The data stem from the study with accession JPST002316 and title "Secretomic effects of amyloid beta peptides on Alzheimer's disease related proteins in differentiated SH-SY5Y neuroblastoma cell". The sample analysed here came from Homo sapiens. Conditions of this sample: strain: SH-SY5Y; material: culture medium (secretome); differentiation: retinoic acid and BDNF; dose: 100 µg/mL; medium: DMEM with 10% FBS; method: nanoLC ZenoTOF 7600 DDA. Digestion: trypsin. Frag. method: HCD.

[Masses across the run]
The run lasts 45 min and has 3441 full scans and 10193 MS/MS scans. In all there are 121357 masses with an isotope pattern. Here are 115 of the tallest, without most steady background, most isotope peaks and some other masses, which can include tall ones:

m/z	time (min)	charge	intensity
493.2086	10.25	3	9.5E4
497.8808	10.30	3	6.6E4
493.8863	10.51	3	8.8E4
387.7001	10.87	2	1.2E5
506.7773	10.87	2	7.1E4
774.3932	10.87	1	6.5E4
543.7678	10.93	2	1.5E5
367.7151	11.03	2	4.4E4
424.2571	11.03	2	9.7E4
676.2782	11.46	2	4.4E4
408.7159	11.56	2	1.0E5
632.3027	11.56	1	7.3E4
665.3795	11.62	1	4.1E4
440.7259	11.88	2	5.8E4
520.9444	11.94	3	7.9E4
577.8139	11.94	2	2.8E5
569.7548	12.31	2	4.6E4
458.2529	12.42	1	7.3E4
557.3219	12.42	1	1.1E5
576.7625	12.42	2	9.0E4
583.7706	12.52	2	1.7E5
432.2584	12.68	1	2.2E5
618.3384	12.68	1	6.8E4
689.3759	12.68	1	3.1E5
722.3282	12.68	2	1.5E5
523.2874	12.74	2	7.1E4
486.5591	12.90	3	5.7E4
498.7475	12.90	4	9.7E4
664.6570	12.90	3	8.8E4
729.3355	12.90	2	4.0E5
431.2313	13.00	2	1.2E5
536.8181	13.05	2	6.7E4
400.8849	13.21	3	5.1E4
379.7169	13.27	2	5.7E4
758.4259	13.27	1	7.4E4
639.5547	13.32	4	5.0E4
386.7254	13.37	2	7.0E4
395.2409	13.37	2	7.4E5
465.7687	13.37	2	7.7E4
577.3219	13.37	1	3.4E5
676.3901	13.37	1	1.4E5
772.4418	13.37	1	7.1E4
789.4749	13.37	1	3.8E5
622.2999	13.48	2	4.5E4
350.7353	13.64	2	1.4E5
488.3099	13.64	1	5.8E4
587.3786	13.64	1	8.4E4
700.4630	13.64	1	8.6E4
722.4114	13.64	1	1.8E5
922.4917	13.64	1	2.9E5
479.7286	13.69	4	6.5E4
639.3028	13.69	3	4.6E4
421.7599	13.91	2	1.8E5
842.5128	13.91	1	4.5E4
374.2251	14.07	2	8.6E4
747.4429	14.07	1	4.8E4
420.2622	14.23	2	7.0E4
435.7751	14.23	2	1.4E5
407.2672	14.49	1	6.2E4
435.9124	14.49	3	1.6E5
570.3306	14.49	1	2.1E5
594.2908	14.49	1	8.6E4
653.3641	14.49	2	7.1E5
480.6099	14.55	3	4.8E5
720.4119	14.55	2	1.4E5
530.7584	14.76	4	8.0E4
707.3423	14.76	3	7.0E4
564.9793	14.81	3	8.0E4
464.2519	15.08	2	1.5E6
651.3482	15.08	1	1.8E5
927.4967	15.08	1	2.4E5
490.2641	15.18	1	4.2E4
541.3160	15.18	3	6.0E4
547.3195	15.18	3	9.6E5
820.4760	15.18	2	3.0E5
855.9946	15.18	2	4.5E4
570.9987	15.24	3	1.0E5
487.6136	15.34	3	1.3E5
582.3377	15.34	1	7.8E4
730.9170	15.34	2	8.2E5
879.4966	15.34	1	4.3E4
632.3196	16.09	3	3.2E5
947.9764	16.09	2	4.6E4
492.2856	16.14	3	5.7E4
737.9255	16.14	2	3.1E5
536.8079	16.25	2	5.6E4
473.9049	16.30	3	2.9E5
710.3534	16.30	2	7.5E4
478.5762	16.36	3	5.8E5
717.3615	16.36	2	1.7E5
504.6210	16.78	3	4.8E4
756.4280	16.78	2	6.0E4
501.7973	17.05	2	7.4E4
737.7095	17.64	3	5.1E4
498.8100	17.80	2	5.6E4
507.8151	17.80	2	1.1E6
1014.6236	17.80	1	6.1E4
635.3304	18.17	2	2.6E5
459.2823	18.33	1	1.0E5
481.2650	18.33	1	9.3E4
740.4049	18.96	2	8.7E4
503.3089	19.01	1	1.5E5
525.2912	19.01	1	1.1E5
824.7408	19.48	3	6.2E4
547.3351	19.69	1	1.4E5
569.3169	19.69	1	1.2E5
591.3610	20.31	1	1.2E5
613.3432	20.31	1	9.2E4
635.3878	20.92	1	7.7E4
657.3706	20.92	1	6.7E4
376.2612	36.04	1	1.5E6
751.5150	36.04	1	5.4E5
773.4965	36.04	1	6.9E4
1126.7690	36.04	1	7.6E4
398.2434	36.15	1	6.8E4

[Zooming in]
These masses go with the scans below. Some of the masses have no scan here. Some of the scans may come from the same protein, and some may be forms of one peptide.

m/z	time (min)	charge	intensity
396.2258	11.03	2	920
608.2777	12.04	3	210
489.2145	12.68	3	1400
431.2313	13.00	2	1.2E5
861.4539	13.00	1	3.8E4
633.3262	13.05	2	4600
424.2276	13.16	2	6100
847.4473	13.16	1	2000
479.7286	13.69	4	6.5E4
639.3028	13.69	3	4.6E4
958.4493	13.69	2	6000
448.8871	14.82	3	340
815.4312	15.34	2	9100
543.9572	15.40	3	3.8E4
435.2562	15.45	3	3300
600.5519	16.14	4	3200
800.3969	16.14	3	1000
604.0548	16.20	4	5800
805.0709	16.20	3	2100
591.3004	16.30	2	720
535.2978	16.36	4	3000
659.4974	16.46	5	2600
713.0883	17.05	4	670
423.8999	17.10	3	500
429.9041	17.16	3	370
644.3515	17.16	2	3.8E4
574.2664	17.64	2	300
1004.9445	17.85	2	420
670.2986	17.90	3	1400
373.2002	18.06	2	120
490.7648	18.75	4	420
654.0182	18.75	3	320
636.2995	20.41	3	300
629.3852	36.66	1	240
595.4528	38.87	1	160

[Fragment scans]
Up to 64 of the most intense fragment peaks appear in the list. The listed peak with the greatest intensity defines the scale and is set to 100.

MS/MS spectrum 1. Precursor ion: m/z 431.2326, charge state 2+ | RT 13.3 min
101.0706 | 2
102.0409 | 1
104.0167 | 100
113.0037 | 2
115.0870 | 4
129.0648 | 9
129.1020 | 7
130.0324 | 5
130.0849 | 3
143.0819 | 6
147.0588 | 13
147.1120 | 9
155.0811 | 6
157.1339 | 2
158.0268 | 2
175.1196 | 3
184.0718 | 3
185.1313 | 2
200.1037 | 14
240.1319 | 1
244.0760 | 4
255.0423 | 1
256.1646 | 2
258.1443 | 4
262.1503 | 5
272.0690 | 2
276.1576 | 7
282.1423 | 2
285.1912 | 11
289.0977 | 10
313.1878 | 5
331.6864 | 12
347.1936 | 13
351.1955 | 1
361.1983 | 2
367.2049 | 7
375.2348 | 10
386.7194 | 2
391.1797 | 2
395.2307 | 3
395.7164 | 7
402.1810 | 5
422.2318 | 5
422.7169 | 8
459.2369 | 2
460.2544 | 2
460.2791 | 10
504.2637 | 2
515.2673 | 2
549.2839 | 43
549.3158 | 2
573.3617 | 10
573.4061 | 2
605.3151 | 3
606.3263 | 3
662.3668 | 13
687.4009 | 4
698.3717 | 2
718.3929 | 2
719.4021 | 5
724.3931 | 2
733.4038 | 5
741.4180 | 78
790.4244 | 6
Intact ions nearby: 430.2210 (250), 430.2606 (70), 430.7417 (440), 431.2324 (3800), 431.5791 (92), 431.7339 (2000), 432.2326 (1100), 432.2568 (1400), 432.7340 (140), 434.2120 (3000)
Assignment: AGALC[+71.0371]LSR, 90%
Interpreted peaks: 101.0706: a2+, 129.0648: b2+, 175.1196: y1+, 200.1037: b3+, 262.1503: y2+, 285.1912: a4+, 313.1878: b4+, 331.6864: y5++, 367.2049: y6++, 375.2348: y3+, 395.7164: y7++, 422.2318: prec-H2O++, 422.7169: prec-NH3++, 549.2839: y4+, 662.3668: y5+, 733.4038: y6+, 790.4244: y7+

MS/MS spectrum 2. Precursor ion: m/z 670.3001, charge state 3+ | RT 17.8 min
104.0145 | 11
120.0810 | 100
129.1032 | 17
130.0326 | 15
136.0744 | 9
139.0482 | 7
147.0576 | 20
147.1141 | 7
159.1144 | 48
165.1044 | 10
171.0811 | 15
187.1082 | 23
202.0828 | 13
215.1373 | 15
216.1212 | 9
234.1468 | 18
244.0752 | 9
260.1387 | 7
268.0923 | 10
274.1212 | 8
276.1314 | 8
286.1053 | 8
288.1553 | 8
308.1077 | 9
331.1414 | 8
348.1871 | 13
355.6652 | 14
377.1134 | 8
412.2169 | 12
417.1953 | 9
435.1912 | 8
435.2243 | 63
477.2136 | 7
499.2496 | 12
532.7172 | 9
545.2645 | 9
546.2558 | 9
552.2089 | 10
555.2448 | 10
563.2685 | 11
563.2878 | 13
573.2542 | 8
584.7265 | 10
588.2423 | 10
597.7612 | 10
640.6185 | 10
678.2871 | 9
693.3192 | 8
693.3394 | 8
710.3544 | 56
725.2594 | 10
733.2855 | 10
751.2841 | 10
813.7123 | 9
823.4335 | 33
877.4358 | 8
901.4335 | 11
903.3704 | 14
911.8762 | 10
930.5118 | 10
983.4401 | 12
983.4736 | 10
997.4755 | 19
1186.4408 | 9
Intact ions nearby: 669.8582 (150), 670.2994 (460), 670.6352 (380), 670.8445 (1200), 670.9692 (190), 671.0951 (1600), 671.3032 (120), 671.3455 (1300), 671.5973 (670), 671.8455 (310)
Assignment: SVTDC[+57.0215]TSNFC[+71.0371]LFQSNSK, 90%
Interpreted peaks: 120.0810: imm. F, 129.1032: y1-H2O+, 147.1141: y1+, 159.1144: a2+, 187.1082: b2+, 202.0828: SN internal, 234.1468: y2+, 288.1553: b3+, 348.1871: y3+, 377.1134: TDC[+57.0215] internal, 412.2169: y7++, 435.2243: y4+, 477.2136: FQSN internal, 499.2496: y8++, 545.2645: y5-H2O+, 546.2558: y5-NH3+, 563.2685: C[+71.0371]LFQ internal, 563.2878: y5+, 693.3192: y6-NH3+, 710.3544: y6+, 733.2855: b7-H2O+, 751.2841: b7+, 823.4335: y7+, 903.3704: y15-NH3++, 911.8762: y15++, 997.4755: y8+, 1186.4408: b10+

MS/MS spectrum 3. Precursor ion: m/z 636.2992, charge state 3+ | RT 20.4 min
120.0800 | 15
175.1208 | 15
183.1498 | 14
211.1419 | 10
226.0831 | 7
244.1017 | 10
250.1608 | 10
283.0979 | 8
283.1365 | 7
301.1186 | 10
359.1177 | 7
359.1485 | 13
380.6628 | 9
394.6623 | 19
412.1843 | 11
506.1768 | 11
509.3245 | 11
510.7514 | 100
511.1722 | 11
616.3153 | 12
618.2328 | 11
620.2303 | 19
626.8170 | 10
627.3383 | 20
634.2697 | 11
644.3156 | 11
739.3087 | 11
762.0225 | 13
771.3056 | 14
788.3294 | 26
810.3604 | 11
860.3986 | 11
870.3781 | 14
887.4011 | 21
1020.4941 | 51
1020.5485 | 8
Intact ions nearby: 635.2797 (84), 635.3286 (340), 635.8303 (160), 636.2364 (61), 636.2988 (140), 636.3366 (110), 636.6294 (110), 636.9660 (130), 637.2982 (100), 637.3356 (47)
Assignment: DQDFNPAVPLAE[+14.0157]NFC[+57.0215]R, 35%
Interpreted peaks: 120.0800: imm. F, 175.1208: y1+, 226.0831: b2-H2O+, 359.1177: b3+, 510.7514: y8++, 620.2303: b5+, 739.3087: y5+, 771.3056: b7-NH3+, 788.3294: b7+, 810.3604: y6+, 870.3781: b8-NH3+, 887.4011: b8+, 1020.4941: y8+

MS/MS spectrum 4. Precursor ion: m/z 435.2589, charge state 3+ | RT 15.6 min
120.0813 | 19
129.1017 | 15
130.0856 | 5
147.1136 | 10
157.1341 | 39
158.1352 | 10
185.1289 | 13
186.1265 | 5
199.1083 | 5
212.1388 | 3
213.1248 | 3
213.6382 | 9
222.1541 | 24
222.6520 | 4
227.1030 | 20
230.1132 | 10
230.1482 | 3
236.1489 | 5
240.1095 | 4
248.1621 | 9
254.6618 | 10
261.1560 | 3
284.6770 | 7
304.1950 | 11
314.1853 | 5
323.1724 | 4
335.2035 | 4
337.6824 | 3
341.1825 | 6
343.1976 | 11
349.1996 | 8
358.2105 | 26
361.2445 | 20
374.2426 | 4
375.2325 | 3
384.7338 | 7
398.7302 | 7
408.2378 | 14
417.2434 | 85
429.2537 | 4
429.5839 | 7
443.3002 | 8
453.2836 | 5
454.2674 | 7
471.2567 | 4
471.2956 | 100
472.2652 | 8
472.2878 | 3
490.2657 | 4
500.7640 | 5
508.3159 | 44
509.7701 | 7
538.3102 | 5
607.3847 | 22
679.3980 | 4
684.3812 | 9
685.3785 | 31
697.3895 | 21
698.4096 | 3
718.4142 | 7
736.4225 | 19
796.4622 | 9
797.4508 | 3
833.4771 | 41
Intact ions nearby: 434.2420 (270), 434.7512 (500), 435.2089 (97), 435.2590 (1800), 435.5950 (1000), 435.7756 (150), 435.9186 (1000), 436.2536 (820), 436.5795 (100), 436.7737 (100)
Assignment: KTQIPEVFLTK, 99%
Interpreted peaks: 120.0813: imm. F, 129.1017: y1-H2O+, 130.0856: y1-NH3+, 147.1136: y1+, 199.1083: PE-CO internal, 212.1388: b2-H2O+, 213.1248: b2-NH3+, 227.1030: PE internal, 230.1132: TQ internal, 230.1482: b2+, 236.1489: b4++, 248.1621: y2+, 254.6618: y4++, 284.6770: b5++, 304.1950: y5++, 341.1825: b3-NH3+, 343.1976: TQI internal, 349.1996: b6++, 358.2105: b3+, 361.2445: y3+, 398.7302: b7++, 408.2378: y7-H2O++, 417.2434: y7++, 429.2537: prec-H2O+++, 429.5839: prec-NH3+++, 443.3002: a4+, 453.2836: b4-H2O+, 454.2674: b4-NH3+, 471.2956: b4+, 472.2652: b8++, 508.3159: y4+, 607.3847: y5+, 697.3895: b6+, 718.4142: y6-H2O+, 736.4225: y6+, 796.4622: b7+, 833.4771: y7+

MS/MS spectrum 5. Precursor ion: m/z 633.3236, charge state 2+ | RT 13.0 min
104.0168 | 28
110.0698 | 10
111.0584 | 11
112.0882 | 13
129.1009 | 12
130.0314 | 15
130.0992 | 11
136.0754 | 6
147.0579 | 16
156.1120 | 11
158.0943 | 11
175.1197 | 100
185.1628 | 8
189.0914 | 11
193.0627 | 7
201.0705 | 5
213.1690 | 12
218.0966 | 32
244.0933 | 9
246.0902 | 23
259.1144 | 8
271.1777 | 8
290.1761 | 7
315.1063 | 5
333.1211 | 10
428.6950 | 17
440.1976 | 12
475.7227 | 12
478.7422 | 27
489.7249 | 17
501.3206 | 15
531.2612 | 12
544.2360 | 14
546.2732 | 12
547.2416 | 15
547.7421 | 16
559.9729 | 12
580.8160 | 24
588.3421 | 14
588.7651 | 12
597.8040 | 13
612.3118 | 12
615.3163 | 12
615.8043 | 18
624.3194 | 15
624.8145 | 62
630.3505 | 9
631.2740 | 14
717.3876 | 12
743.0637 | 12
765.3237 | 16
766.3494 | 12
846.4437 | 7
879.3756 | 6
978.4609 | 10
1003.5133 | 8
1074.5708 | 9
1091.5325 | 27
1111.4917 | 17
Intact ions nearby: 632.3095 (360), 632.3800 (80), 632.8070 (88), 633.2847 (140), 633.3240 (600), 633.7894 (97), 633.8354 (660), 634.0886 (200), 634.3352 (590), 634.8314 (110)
Assignment: C[+71.0371]ASFRENVLR, 40%
Interpreted peaks: 112.0882: imm. R-NH3, 147.0579: a1+, 158.0943: y1-NH3+, 175.1197: y1+, 218.0966: a2+, 244.0933: EN internal, 246.0902: b2+, 271.1777: y2-NH3+, 315.1063: b3-H2O+, 333.1211: b3+, 440.1976: b7++, 489.7249: b8++, 501.3206: y4+, 546.2732: b9++, 624.3194: prec-H2O++, 624.8145: prec-NH3++, 630.3505: y5+, 765.3237: b6+, 879.3756: b7+, 978.4609: b8+, 1003.5133: y8-NH3+, 1074.5708: y9-NH3+, 1091.5325: b9+

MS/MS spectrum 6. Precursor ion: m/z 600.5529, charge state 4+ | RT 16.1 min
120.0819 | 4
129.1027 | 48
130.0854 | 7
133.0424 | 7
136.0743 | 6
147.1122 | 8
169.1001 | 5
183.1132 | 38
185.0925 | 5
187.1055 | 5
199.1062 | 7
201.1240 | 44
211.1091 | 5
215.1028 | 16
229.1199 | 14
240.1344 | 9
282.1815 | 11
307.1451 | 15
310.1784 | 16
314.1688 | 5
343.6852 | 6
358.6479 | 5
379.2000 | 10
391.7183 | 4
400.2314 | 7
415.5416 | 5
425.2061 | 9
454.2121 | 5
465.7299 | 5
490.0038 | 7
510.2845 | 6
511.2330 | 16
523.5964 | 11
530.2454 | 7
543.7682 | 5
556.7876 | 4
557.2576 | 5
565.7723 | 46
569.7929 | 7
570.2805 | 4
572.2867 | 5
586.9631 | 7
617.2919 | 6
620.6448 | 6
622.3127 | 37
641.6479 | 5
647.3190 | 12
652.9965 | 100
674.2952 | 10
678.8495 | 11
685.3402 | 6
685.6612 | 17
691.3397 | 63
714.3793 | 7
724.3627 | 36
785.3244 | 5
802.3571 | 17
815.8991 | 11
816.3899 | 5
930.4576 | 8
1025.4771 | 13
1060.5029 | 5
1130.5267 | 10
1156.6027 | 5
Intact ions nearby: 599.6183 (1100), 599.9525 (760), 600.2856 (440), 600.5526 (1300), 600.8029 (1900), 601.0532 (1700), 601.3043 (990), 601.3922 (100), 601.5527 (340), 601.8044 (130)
Assignment: EVVDPTKC[+57.0215]NLLAEKQYGFC[+57.0215]K, 99%
Interpreted peaks: 120.0819: imm. F, 129.1027: y1-H2O+, 130.0854: y1-NH3+, 133.0424: imm. C(cam), 136.0743: imm. Y, 147.1122: y1+, 199.1062: PT internal, 201.1240: a2+, 211.1091: b2-H2O+, 215.1028: VD internal, 229.1199: b2+, 307.1451: y2+, 310.1784: b3-H2O+, 425.2061: b4-H2O+, 454.2121: y3+, 465.7299: y7++, 511.2330: y4+, 530.2454: y8++, 557.2576: y9-NH3++, 565.7723: y9++, 569.7929: b10-H2O++, 570.2805: b10-NH3++, 586.9631: y14+++, 620.6448: y15+++, 622.3127: y10++, 652.9965: y16+++, 674.2952: y5+, 678.8495: y11++, 691.3397: y17+++, 724.3627: y18+++, 785.3244: y6-NH3+, 802.3571: y6+, 815.8991: y13++, 930.4576: y7+, 1025.4771: b9-H2O+, 1130.5267: y9+

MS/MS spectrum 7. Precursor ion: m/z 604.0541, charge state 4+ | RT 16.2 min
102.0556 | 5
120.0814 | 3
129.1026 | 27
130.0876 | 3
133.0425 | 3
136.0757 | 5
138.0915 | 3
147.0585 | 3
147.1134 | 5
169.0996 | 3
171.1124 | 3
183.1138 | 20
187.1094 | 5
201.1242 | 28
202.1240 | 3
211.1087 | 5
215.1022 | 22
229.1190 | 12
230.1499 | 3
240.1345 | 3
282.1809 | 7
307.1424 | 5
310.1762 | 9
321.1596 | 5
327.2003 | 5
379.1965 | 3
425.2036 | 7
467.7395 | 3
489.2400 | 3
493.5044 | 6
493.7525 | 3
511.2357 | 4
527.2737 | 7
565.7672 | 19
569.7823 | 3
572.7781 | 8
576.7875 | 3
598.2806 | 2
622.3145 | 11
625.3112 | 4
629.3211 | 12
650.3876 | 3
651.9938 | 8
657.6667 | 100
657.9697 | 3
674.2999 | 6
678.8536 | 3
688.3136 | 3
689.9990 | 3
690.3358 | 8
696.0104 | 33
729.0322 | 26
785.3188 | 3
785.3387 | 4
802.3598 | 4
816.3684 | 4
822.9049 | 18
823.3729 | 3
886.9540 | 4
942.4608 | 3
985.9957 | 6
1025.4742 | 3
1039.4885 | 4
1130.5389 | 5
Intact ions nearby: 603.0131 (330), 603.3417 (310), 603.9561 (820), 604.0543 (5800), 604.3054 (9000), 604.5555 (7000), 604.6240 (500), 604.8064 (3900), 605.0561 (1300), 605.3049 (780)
Against scan 6, the neutral mass is about 14.00 Da heavier. The peaks in common include scan 6's y2+, y4+, y5+, y6+, y9+, y9++, y10++ and y11++. Moved by the same mass, divided by the ion's charge: that scan's y13++ to 822.9049, y15+++ to 625.3112, y16+++ to 657.6667, y17+++ to 696.0104, y18+++ to 729.0322.
Assignment: EVVDPTKC[+71.0371]NLLAEKQYGFC[+57.0215]K, 75%
Interpreted peaks: 102.0556: a1+, 120.0814: imm. F, 129.1026: y1-H2O+, 130.0876: y1-NH3+, 133.0425: imm. C(cam), 136.0757: imm. Y, 147.1134: y1+, 187.1094: VD-CO internal, 201.1242: a2+, 211.1087: b2-H2O+, 215.1022: VD internal, 229.1190: b2+, 230.1499: TK internal, 307.1424: y2+, 310.1762: b3-H2O+, 425.2036: b4-H2O+, 511.2357: y4+, 565.7672: y9++, 576.7875: b10-H2O++, 622.3145: y10++, 625.3112: y15+++, 657.6667: y16+++, 674.2999: y5+, 678.8536: y11++, 696.0104: y17+++, 729.0322: y18+++, 785.3188: y6-NH3+, 802.3598: y6+, 822.9049: y13++, 886.9540: y14++, 985.9957: y16++, 1039.4885: b9-H2O+, 1130.5389: y9+

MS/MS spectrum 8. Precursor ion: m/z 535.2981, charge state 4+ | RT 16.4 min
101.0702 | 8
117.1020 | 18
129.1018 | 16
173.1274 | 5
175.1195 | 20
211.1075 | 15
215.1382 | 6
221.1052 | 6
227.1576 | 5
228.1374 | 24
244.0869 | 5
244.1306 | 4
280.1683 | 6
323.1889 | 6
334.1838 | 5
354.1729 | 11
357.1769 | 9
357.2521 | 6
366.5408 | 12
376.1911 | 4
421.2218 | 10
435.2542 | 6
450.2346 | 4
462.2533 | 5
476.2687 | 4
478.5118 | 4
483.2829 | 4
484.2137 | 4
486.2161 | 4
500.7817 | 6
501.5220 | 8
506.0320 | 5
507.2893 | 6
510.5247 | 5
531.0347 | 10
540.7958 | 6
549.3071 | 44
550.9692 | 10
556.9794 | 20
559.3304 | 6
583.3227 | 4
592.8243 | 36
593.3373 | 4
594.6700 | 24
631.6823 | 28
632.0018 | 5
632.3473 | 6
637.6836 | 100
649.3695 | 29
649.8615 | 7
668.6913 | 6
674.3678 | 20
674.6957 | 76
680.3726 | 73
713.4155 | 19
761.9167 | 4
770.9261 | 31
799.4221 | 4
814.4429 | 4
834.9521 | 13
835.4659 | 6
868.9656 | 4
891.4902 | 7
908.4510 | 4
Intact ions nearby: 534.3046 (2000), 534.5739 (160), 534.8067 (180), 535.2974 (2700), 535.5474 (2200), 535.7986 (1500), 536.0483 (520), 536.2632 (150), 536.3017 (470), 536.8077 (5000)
Assignment: VQELQDKLSPLAQELRDR, 99%
Interpreted peaks: 101.0702: imm. Q, 175.1195: y1+, 211.1075: b2-NH3+, 228.1374: b2+, 244.1306: DK internal, 280.1683: y4++, 334.1838: y8+++, 357.1769: b3+, 366.5408: y9+++, 421.2218: b7++, 478.5118: y16++++, 500.7817: y8++, 510.5247: y17++++, 531.0347: prec-NH3++++, 540.7958: y9-NH3++, 549.3071: y9++, 556.9794: y14+++, 559.3304: y4+, 592.8243: y10++, 594.6700: y15+++, 637.6836: y16+++, 649.3695: y11++, 680.3726: y17+++, 713.4155: y12++, 761.9167: y13-H2O++, 770.9261: y13++, 834.9521: y14++, 891.4902: y15++

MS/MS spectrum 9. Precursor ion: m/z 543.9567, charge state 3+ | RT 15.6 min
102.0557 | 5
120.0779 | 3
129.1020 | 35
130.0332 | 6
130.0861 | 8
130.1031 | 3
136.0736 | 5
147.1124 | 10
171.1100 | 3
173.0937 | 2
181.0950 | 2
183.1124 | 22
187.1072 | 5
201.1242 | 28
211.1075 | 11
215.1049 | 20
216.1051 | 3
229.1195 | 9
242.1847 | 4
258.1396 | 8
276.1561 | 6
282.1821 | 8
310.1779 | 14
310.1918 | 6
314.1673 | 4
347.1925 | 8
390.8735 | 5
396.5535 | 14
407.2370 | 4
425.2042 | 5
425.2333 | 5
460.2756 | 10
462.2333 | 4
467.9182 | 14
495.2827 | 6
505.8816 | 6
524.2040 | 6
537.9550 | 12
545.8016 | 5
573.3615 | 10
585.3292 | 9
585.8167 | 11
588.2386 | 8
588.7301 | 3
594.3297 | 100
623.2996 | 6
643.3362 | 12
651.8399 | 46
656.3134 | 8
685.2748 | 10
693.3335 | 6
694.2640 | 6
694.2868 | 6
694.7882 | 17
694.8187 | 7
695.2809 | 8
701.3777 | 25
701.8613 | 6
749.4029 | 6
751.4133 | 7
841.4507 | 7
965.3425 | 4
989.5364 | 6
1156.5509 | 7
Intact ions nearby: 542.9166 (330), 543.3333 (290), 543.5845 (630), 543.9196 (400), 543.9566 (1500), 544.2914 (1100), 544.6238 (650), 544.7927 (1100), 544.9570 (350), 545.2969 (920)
Compared with scan 6, this peptide measures about 769.33 Da lighter. Shared peaks include scan 6's b2+ and y1+. Shifted by that mass, divided by the ion's charge: scan 6's y18+++ to 467.9182 (y12+++ here).
Assignment: EVVDPTK[+14.0157]C[+57.0215]NLLAEK, 85%
Interpreted peaks: 102.0557: a1+, 129.1020: y1-H2O+, 130.0861: y1-NH3+, 147.1124: y1+, 187.1072: VD-CO internal, 201.1242: a2+, 211.1075: b2-H2O+, 215.1049: VD internal, 229.1195: b2+, 276.1561: y2+, 310.1779: b3-H2O+, 347.1925: y3+, 425.2042: b4-H2O+, 460.2756: y4+, 467.9182: y12+++, 495.2827: y8++, 537.9550: prec-H2O+++, 545.8016: y9++, 573.3615: y5+, 585.3292: y10-H2O++, 585.8167: y10-NH3++, 594.3297: y10++, 623.2996: b6-H2O+, 643.3362: y11-NH3++, 651.8399: y11++, 701.3777: y12++, 989.5364: y8+

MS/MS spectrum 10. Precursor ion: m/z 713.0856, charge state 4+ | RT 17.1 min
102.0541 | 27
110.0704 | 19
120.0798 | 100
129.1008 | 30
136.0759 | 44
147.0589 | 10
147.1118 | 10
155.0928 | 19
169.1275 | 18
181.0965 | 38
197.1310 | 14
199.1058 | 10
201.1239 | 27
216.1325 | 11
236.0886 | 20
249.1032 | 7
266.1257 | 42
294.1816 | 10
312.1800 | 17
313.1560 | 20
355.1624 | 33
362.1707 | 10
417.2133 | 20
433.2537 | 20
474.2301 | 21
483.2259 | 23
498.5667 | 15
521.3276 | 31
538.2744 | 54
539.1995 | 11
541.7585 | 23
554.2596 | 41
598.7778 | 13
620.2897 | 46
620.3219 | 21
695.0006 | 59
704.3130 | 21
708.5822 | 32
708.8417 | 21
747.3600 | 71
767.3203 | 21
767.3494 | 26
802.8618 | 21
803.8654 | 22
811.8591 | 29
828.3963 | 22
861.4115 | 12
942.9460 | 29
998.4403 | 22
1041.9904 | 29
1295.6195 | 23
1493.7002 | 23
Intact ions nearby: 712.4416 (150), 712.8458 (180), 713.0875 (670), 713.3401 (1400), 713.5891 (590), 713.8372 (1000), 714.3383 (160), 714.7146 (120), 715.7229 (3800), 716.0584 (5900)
Assignment: unassigned

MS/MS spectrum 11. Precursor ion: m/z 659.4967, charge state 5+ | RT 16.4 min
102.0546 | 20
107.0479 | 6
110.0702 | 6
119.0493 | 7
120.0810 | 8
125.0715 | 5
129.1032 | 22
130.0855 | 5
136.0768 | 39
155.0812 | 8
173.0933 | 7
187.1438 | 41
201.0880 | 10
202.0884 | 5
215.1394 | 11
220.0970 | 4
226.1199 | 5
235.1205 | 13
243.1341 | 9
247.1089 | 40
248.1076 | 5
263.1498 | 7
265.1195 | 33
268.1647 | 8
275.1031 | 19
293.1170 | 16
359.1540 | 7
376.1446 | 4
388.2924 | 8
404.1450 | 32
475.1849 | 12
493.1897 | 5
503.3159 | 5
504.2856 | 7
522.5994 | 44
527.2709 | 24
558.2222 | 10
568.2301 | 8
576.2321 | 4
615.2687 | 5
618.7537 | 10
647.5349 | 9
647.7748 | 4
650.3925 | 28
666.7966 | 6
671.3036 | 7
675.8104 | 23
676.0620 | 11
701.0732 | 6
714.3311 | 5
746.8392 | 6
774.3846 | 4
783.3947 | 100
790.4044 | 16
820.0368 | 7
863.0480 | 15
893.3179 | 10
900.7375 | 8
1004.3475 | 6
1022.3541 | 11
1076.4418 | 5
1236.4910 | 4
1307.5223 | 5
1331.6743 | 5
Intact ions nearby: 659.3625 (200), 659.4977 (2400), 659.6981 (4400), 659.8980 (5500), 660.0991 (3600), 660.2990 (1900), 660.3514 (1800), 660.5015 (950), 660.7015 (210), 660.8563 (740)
Assignment: no confident match

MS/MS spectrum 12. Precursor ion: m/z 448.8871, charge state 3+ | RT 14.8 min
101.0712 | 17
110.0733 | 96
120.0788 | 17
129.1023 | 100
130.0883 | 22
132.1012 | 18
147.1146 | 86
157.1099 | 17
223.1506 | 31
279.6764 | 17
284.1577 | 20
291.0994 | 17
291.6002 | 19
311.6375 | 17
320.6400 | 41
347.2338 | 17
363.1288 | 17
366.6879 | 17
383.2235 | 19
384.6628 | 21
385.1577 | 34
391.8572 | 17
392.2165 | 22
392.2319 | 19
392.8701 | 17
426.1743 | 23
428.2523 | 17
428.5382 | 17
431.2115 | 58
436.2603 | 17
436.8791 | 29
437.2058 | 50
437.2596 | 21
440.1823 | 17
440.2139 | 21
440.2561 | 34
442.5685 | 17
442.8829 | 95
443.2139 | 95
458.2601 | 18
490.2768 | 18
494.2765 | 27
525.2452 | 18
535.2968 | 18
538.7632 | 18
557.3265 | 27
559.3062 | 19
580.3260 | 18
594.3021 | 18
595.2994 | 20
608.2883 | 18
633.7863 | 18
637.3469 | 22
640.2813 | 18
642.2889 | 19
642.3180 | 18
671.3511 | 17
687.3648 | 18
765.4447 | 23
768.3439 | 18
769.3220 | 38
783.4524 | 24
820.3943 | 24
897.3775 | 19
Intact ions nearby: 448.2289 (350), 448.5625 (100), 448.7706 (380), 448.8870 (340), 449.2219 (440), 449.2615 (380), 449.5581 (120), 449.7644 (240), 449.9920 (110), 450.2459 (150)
Assignment: [+26.0157]-DFHVDEQTTVK, 80%
Interpreted peaks: 101.0712: imm. Q, 110.0733: imm. H, 120.0788: imm. F, 129.1023: y1-H2O+, 130.0883: y1-NH3+, 147.1146: y1+, 311.6375: b5-H2O++, 320.6400: b5++, 347.2338: y3+, 385.1577: b6++, 426.1743: b3+, 440.1823: b7-H2O++, 442.8829: prec-H2O+++, 443.2139: prec-NH3+++, 525.2452: b4+, 559.3062: y5-NH3+, 640.2813: b5+, 687.3648: y6-H2O+, 769.3220: b6+, 820.3943: y7+, 897.3775: b7+

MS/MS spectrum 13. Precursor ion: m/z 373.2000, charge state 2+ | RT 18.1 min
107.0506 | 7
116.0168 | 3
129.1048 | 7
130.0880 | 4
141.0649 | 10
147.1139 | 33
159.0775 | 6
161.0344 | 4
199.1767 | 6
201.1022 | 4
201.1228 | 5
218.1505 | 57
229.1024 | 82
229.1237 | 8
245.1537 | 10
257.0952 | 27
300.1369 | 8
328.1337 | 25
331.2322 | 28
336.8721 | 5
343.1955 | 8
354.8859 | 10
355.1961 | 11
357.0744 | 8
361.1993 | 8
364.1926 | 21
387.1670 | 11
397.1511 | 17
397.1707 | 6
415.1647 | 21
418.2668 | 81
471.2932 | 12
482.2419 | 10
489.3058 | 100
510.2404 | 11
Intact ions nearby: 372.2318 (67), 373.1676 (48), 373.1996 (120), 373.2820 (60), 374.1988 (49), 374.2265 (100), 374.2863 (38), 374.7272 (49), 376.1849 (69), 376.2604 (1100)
Assignment: C[+39.9949]LASIAK, 75%
Interpreted peaks: 116.0168: a1+, 130.0880: y1-NH3+, 141.0649: AS-H2O internal, 147.1139: y1+, 159.0775: AS internal, 201.1228: y2-NH3+, 218.1505: y2+, 229.1024: a2+, 245.1537: y5++, 257.0952: b2+, 300.1369: a3+, 328.1337: b3+, 331.2322: y3+, 343.1955: ASIA internal, 364.1926: prec-H2O++, 397.1511: b4-H2O+, 415.1647: b4+, 418.2668: y4+, 471.2932: y5-H2O+, 489.3058: y5+, 510.2404: b5-H2O+

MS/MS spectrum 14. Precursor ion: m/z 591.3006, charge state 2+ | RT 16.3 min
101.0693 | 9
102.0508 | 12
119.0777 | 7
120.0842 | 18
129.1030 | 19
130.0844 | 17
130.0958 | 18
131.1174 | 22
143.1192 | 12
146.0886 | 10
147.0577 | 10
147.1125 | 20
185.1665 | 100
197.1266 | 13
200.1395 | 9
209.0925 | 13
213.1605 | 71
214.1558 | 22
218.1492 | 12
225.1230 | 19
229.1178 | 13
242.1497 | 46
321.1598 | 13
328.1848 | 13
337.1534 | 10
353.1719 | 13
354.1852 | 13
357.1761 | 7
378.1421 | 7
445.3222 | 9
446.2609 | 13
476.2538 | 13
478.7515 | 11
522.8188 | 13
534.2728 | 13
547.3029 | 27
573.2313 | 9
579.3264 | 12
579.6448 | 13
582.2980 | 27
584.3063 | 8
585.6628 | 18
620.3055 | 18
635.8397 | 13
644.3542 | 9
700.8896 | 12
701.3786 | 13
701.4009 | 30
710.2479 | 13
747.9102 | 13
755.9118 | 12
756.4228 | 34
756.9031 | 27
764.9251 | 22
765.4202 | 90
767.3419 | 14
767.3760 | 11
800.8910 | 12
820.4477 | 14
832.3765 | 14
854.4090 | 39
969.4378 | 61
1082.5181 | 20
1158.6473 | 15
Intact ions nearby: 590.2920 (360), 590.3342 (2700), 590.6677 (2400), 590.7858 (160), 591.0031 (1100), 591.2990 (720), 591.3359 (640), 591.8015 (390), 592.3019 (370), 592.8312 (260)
Assignment: VLDSFC[+71.0371]EGLK, 90%
Interpreted peaks: 129.1030: y1-H2O+, 130.0844: y1-NH3+, 147.1125: y1+, 185.1665: a2+, 213.1605: b2+, 328.1848: b3+, 446.2609: y4+, 582.2980: prec-H2O++, 620.3055: y5+, 767.3760: y6+, 854.4090: y7+, 969.4378: y8+, 1082.5181: y9+

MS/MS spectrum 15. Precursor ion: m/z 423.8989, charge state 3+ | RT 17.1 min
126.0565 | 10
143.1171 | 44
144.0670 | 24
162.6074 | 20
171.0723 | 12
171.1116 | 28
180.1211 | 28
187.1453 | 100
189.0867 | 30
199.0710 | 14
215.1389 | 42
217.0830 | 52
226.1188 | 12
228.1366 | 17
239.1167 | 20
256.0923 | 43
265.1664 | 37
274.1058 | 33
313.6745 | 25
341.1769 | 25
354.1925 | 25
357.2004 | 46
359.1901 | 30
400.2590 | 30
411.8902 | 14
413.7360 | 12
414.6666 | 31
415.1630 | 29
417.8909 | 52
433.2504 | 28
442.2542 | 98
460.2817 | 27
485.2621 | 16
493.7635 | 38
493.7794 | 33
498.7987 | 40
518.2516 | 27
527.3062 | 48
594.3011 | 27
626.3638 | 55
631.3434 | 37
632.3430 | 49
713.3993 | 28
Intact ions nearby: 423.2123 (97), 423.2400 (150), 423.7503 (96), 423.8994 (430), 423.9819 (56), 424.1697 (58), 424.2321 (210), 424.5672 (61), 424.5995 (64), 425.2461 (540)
Assignment: DTGLGLSPT[-18.0106]ASLR, 50% or DTGLGLSPTAS[-18.0106]LR, 35%
The site of the modification is ambiguous.
Interpreted peaks (first sequence): 143.1171: GL-CO internal, 171.1116: GL internal, 189.0867: a2+, 199.0710: b2-H2O+, 217.0830: b2+, 228.1366: GLG internal, 256.0923: b3-H2O+, 274.1058: b3+, 357.2004: y7++, 413.7360: y8++, 417.8909: prec-H2O+++, 433.2504: y9-H2O++, 442.2542: y9++, 498.7987: y10++, 527.3062: y11++, 626.3638: y6+, 713.3993: y7+

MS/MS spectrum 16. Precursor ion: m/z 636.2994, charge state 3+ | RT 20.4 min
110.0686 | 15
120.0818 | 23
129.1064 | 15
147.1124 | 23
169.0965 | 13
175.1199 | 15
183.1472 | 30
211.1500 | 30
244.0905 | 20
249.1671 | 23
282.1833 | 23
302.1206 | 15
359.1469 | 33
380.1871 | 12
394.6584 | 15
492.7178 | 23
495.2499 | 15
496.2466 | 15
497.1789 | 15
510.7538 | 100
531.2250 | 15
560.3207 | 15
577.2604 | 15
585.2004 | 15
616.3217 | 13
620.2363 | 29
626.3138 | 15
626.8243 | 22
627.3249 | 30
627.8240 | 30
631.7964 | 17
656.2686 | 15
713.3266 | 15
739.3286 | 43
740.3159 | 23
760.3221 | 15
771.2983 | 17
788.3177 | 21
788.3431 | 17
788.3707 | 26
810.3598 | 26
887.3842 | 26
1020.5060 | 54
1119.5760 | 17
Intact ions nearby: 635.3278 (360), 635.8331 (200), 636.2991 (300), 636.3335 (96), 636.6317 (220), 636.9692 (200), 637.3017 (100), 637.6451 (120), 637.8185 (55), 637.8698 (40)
Assignment: DQDFNPAVPLAE[+14.0157]NFC[+57.0215]R, 35%
Interpreted peaks: 120.0818: imm. F, 175.1199: y1+, 244.0905: b2+, 282.1833: PLA internal, 510.7538: y8++, 620.2363: b5+, 739.3286: y5+, 771.2983: b7-NH3+, 788.3177: b7+, 810.3598: y6+, 887.3842: b8+, 1020.5060: y8+, 1119.5760: y9+

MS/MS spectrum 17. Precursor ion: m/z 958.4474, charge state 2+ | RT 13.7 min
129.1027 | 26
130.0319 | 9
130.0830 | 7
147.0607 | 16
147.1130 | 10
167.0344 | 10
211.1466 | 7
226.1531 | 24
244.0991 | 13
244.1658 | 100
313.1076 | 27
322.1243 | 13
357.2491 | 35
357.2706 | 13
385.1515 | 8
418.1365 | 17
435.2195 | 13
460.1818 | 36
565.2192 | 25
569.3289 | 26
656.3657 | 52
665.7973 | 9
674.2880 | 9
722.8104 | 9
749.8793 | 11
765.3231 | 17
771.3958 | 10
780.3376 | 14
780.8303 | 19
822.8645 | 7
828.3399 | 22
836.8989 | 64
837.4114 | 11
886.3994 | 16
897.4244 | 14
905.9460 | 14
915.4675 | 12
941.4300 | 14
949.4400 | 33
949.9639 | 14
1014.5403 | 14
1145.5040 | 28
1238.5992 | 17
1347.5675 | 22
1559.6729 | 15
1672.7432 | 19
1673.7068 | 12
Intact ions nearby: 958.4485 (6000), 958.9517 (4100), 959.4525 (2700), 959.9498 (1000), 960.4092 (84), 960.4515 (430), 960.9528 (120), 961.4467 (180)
Assignment: NE[+14.0157]C[+57.0215]FLSHKDDSPDLPK, 85%
Interpreted peaks: 129.1027: y1-H2O+, 147.1130: y1+, 226.1531: y2-H2O+, 244.1658: y2+, 357.2491: y3+, 418.1365: b3+, 569.3289: y5+, 656.3657: y6+, 674.2880: b11++, 722.8104: b12++, 749.8793: y13++, 765.3231: b6+, 771.3958: y7+, 780.3376: b13++, 949.4400: prec-H2O++, 1145.5040: b9+, 1238.5992: y11+, 1347.5675: b11+, 1672.7432: b14+

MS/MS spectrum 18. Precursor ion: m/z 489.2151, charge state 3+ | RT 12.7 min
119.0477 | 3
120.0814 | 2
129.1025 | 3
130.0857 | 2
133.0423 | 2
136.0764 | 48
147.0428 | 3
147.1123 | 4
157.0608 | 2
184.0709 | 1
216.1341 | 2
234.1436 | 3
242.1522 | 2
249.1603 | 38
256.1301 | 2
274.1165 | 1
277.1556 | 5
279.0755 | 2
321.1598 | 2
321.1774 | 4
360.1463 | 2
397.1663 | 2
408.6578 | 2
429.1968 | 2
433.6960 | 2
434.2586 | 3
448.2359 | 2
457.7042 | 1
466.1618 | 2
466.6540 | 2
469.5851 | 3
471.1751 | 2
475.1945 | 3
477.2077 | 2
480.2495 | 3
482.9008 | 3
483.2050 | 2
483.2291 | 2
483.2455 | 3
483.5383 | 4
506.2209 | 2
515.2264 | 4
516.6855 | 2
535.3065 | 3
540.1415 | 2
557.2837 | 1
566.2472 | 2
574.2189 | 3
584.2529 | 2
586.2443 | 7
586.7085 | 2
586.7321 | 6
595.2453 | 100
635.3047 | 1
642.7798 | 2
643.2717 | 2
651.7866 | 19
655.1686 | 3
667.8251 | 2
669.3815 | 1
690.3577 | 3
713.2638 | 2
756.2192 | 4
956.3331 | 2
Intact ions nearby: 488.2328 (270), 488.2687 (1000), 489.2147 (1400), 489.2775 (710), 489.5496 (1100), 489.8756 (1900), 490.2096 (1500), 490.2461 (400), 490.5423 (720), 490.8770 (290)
Assignment: YIC[+57.0215]DNQDTISSK with a sodium ion in place of a proton (+21.982 Da); the site is not settled, 90%
Interpreted peaks: 129.1025: y1-H2O+, 130.0857: y1-NH3+, 133.0423: imm. C(cam), 136.0764: imm. Y, 147.1123: y1+, 216.1341: y2-H2O+, 234.1436: y2+, 249.1603: a2+, 277.1556: b2+, 321.1774: y3+, 397.1663: y10+++, 434.2586: y4+, 457.7042: y8++, 483.2050: prec-H2O+++, 483.5383: prec-NH3+++, 506.2209: y9-H2O++, 515.2264: y9++, 535.3065: y5+, 586.2443: y10-H2O++, 586.7321: y10-NH3++, 595.2453: y10++, 642.7798: y11-H2O++, 643.2717: y11-NH3++, 651.7866: y11++

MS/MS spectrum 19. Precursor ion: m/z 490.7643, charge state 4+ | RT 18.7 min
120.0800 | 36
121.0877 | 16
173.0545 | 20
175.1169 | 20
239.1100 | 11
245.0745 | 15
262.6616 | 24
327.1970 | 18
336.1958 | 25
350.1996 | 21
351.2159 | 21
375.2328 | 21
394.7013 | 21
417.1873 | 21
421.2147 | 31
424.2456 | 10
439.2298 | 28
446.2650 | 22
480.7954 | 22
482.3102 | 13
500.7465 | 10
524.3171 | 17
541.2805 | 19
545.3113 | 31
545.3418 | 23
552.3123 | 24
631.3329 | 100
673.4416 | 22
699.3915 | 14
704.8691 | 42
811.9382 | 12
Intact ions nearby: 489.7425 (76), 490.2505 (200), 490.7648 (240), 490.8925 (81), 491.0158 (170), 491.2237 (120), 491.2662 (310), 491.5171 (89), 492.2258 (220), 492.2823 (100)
Assignment: SLHTLFGDELC[+71.0371]KVASLR, 90%
Interpreted peaks: 120.0800: imm. F, 173.0545: GD internal, 175.1169: y1+, 350.1996: b6++, 375.2328: y3+, 421.2147: b4-H2O+, 424.2456: y7++, 439.2298: b4+, 446.2650: y4+, 480.7954: y8++, 500.7465: b9++, 524.3171: a5+, 545.3113: y9++, 545.3418: y5+, 552.3123: b5+, 631.3329: y11++, 673.4416: y6+, 699.3915: b6+, 704.8691: y12++, 811.9382: y14++

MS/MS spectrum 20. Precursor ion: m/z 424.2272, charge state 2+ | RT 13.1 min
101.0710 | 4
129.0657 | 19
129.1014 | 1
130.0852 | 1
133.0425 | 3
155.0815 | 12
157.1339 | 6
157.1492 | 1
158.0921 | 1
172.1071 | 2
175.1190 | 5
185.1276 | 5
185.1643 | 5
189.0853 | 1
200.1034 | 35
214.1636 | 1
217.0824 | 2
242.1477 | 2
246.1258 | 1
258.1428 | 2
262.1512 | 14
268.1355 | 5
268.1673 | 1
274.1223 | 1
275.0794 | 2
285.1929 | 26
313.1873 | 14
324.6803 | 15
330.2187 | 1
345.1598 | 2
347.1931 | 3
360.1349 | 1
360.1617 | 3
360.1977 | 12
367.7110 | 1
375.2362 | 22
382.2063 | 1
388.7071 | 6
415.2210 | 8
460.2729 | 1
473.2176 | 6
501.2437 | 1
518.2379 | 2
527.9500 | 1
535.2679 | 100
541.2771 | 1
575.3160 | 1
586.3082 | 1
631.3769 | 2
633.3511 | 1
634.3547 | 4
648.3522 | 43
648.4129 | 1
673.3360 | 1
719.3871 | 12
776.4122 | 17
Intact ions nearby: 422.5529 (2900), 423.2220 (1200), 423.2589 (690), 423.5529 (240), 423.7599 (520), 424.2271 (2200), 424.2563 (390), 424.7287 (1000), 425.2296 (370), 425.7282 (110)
Against scan 1, this peptide measures about 14.01 Da lighter. Shared peaks include that scan's b2+, b3+, b4+, y1+, y2+ and y3+. Moved by the same mass, divided by the ion's charge: that scan's y4+ to 535.2679, y5+ to 648.3522, y5++ to 324.6803, y6+ to 719.3871, y6++ to 360.1977.
Assignment: AGALC[+57.0215]LSR, 99%
Interpreted peaks: 101.0710: a2+, 129.0657: b2+, 133.0425: imm. C(cam), 157.1339: AL-CO internal, 158.0921: y1-NH3+, 172.1071: a3+, 175.1190: y1+, 185.1276: AL internal, 200.1034: b3+, 246.1258: LC[+57.0215]-CO internal, 262.1512: y2+, 268.1355: y4++, 274.1223: LC[+57.0215] internal, 285.1929: a4+, 313.1873: b4+, 324.6803: y5++, 345.1598: ALC[+57.0215] internal, 360.1977: y6++, 375.2362: y3+, 388.7071: y7++, 415.2210: prec-H2O++, 473.2176: b5+, 518.2379: y4-NH3+, 535.2679: y4+, 586.3082: b6+, 648.3522: y5+, 673.3360: b7+, 719.3871: y6+, 776.4122: y7+

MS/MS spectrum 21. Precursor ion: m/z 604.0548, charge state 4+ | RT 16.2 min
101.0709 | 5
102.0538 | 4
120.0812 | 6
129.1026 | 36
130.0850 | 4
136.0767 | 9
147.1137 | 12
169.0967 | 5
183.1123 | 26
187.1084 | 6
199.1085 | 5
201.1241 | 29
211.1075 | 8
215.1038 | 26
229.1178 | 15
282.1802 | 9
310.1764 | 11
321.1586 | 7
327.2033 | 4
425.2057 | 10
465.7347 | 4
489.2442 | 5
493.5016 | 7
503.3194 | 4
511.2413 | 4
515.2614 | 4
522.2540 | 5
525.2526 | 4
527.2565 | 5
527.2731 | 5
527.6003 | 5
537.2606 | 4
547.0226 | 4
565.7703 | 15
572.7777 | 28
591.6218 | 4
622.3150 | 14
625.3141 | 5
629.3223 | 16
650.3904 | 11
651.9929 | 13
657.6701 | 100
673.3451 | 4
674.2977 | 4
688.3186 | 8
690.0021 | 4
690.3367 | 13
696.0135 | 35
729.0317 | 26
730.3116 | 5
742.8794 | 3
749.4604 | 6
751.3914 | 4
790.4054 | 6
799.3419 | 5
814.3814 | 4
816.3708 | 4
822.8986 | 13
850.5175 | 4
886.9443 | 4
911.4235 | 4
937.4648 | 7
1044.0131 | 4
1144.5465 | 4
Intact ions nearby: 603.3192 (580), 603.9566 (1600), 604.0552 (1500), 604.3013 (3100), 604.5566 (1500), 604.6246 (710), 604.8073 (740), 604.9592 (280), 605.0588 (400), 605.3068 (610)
Against scan 6, this peptide measures about 14.01 Da heavier. The peaks in common include that scan's b2+ and y1+. Shifted by that mass, divided by the ion's charge: that scan's y2+ to 321.1586, y4+ to 525.2526, y5+ to 688.3186, y6+ to 816.3708, y8++ to 537.2606.
Assignment: EVVDPTKC[+57.0215]NLLAEKQYGFC[+71.0371]K, 90%
Interpreted peaks: 101.0709: imm. Q, 102.0538: a1+, 120.0812: imm. F, 129.1026: y1-H2O+, 130.0850: y1-NH3+, 136.0767: imm. Y, 147.1137: y1+, 187.1084: VD-CO internal, 199.1085: PT internal, 201.1241: a2+, 211.1075: b2-H2O+, 215.1038: VD internal, 229.1178: b2+, 310.1764: b3-H2O+, 321.1586: y2+, 327.2033: PTK internal, 425.2057: b4-H2O+, 522.2540: b9++, 525.2526: y4+, 537.2606: y8++, 547.0226: y18++++, 572.7777: y9++, 591.6218: y14+++, 625.3141: y15+++, 629.3223: y10++, 657.6701: y16+++, 688.3186: y5+, 696.0135: y17+++, 729.0317: y18+++, 742.8794: y12++, 751.3914: b7-H2O+, 790.4054: b14-H2O++, 799.3419: y6-NH3+, 814.3814: y13-NH3++, 816.3708: y6+, 822.8986: y13++, 886.9443: y14++, 911.4235: b8-H2O+, 937.4648: y15++, 1144.5465: y9+

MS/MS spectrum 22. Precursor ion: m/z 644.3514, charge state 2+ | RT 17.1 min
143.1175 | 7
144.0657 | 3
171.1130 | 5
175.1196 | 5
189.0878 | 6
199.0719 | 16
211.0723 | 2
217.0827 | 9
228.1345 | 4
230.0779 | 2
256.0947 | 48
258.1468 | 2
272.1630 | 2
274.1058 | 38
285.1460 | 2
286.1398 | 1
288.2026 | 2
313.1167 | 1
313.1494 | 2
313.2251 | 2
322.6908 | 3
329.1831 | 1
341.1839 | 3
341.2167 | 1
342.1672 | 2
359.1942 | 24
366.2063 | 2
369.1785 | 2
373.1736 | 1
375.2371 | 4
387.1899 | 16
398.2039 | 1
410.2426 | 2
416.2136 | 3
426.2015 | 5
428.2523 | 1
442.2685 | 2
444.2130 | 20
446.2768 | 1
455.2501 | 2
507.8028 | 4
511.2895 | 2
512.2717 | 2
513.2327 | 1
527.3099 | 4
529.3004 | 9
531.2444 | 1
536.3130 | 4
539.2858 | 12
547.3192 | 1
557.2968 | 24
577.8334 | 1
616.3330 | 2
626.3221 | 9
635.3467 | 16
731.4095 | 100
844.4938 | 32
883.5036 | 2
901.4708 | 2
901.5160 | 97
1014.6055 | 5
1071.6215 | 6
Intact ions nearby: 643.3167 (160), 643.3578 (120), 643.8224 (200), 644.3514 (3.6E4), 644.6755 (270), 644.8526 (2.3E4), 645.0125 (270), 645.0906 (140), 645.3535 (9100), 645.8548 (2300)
Assignment: DTGLGLSPTASLR, 99%
Interpreted peaks: 143.1175: GL-CO internal, 171.1130: GL internal, 175.1196: y1+, 189.0878: a2+, 199.0719: b2-H2O+, 217.0827: b2+, 228.1345: GLG internal, 256.0947: b3-H2O+, 258.1468: GLS internal, 272.1630: TGL internal, 274.1058: b3+, 286.1398: SPT internal, 288.2026: y2+, 322.6908: y6++, 329.1831: TGLG internal, 359.1942: a4+, 366.2063: y7++, 369.1785: b4-H2O+, 375.2371: y3+, 387.1899: b4+, 416.2136: a5+, 426.2015: b5-H2O+, 444.2130: b5+, 446.2768: y4+, 507.8028: y10++, 527.3099: y11-H2O++, 529.3004: a6+, 536.3130: y11++, 539.2858: b6-H2O+, 547.3192: y5+, 557.2968: b6+, 577.8334: y12-H2O++, 626.3221: b7-H2O+, 635.3467: prec-H2O++, 731.4095: y7+, 844.4938: y8+, 883.5036: y9-H2O+, 901.5160: y9+, 1014.6055: y10+, 1071.6215: y11+

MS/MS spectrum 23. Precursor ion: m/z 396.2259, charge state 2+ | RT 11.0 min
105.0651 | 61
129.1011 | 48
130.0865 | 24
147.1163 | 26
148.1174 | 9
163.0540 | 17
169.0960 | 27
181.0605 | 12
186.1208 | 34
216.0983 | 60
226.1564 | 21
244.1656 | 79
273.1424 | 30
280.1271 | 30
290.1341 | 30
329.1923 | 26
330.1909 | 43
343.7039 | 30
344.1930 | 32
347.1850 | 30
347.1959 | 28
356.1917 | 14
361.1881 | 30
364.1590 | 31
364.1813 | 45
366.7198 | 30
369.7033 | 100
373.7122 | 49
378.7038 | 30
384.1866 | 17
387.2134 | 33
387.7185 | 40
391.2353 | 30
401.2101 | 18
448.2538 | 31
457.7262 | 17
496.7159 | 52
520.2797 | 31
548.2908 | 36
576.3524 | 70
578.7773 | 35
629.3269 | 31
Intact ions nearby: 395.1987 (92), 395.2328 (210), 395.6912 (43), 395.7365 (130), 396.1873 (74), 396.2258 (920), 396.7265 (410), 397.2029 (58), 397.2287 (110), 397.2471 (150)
Assignment: KSQGFPK, 80%
Interpreted peaks: 129.1011: y1-H2O+, 130.0865: y1-NH3+, 226.1564: y2-H2O+, 244.1656: y2+, 344.1930: b3+, 384.1866: b4-NH3+, 387.2134: prec-H2O++, 387.7185: prec-NH3++, 391.2353: y3+, 401.2101: b4+, 448.2538: y4+, 548.2908: b5+

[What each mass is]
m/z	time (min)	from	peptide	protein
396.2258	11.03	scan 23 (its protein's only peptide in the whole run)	KSQGFPK (uncertain)	CCDC122, if the peptide is right (rests on one peptide)
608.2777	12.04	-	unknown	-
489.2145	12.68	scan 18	YIC[+57.0215]DNQDTISSK with a sodium ion in place of a proton (+21.982 Da) (unlocalised)	-
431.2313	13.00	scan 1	AGALC[+71.0371]LSR	-
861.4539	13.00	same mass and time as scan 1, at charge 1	AGALC[+71.0371]LSR	-
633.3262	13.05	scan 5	C[+71.0371]ASFRENVLR (only a guess)	-
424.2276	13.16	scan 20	AGALC[+57.0215]LSR	-
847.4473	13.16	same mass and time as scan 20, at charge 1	AGALC[+57.0215]LSR	-
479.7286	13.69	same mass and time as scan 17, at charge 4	NE[+14.0157]C[+57.0215]FLSHKDDSPDLPK	-
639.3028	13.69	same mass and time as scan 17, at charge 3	NE[+14.0157]C[+57.0215]FLSHKDDSPDLPK	-
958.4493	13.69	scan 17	NE[+14.0157]C[+57.0215]FLSHKDDSPDLPK	-
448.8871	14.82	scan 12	[+26.0157]-DFHVDEQTTVK (uncertain)	-
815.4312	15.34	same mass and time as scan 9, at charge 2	EVVDPTK[+14.0157]C[+57.0215]NLLAEK	-
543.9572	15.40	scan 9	EVVDPTK[+14.0157]C[+57.0215]NLLAEK	-
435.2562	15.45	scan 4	KTQIPEVFLTK	-
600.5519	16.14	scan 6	EVVDPTKC[+57.0215]NLLAEKQYGFC[+57.0215]K	-
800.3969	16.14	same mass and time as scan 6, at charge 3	EVVDPTKC[+57.0215]NLLAEKQYGFC[+57.0215]K	-
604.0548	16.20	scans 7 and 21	EVVDPTKC[+57.0215]NLLAEKQYGFC[+71.0371]K	-
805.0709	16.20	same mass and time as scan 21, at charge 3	EVVDPTKC[+57.0215]NLLAEKQYGFC[+71.0371]K	-
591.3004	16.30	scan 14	VLDSFC[+71.0371]EGLK	-
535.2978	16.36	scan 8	VQELQDKLSPLAQELRDR	-
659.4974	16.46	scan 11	unknown	-
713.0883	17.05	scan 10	unknown	-
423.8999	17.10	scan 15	DTGLGLSPT[-18.0106]ASLR (site uncertain)	-
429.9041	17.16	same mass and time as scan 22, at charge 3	DTGLGLSPTASLR	-
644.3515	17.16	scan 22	DTGLGLSPTASLR	-
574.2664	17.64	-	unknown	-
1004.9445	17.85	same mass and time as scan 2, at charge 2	SVTDC[+57.0215]TSNFC[+71.0371]LFQSNSK	-
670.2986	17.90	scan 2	SVTDC[+57.0215]TSNFC[+71.0371]LFQSNSK	-
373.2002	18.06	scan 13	C[+39.9949]LASIAK (uncertain)	-
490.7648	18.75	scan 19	SLHTLFGDELC[+71.0371]KVASLR	-
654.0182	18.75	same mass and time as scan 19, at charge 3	SLHTLFGDELC[+71.0371]KVASLR	-
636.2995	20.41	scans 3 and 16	DQDFNPAVPLAE[+14.0157]NFC[+57.0215]R (only a guess)	-
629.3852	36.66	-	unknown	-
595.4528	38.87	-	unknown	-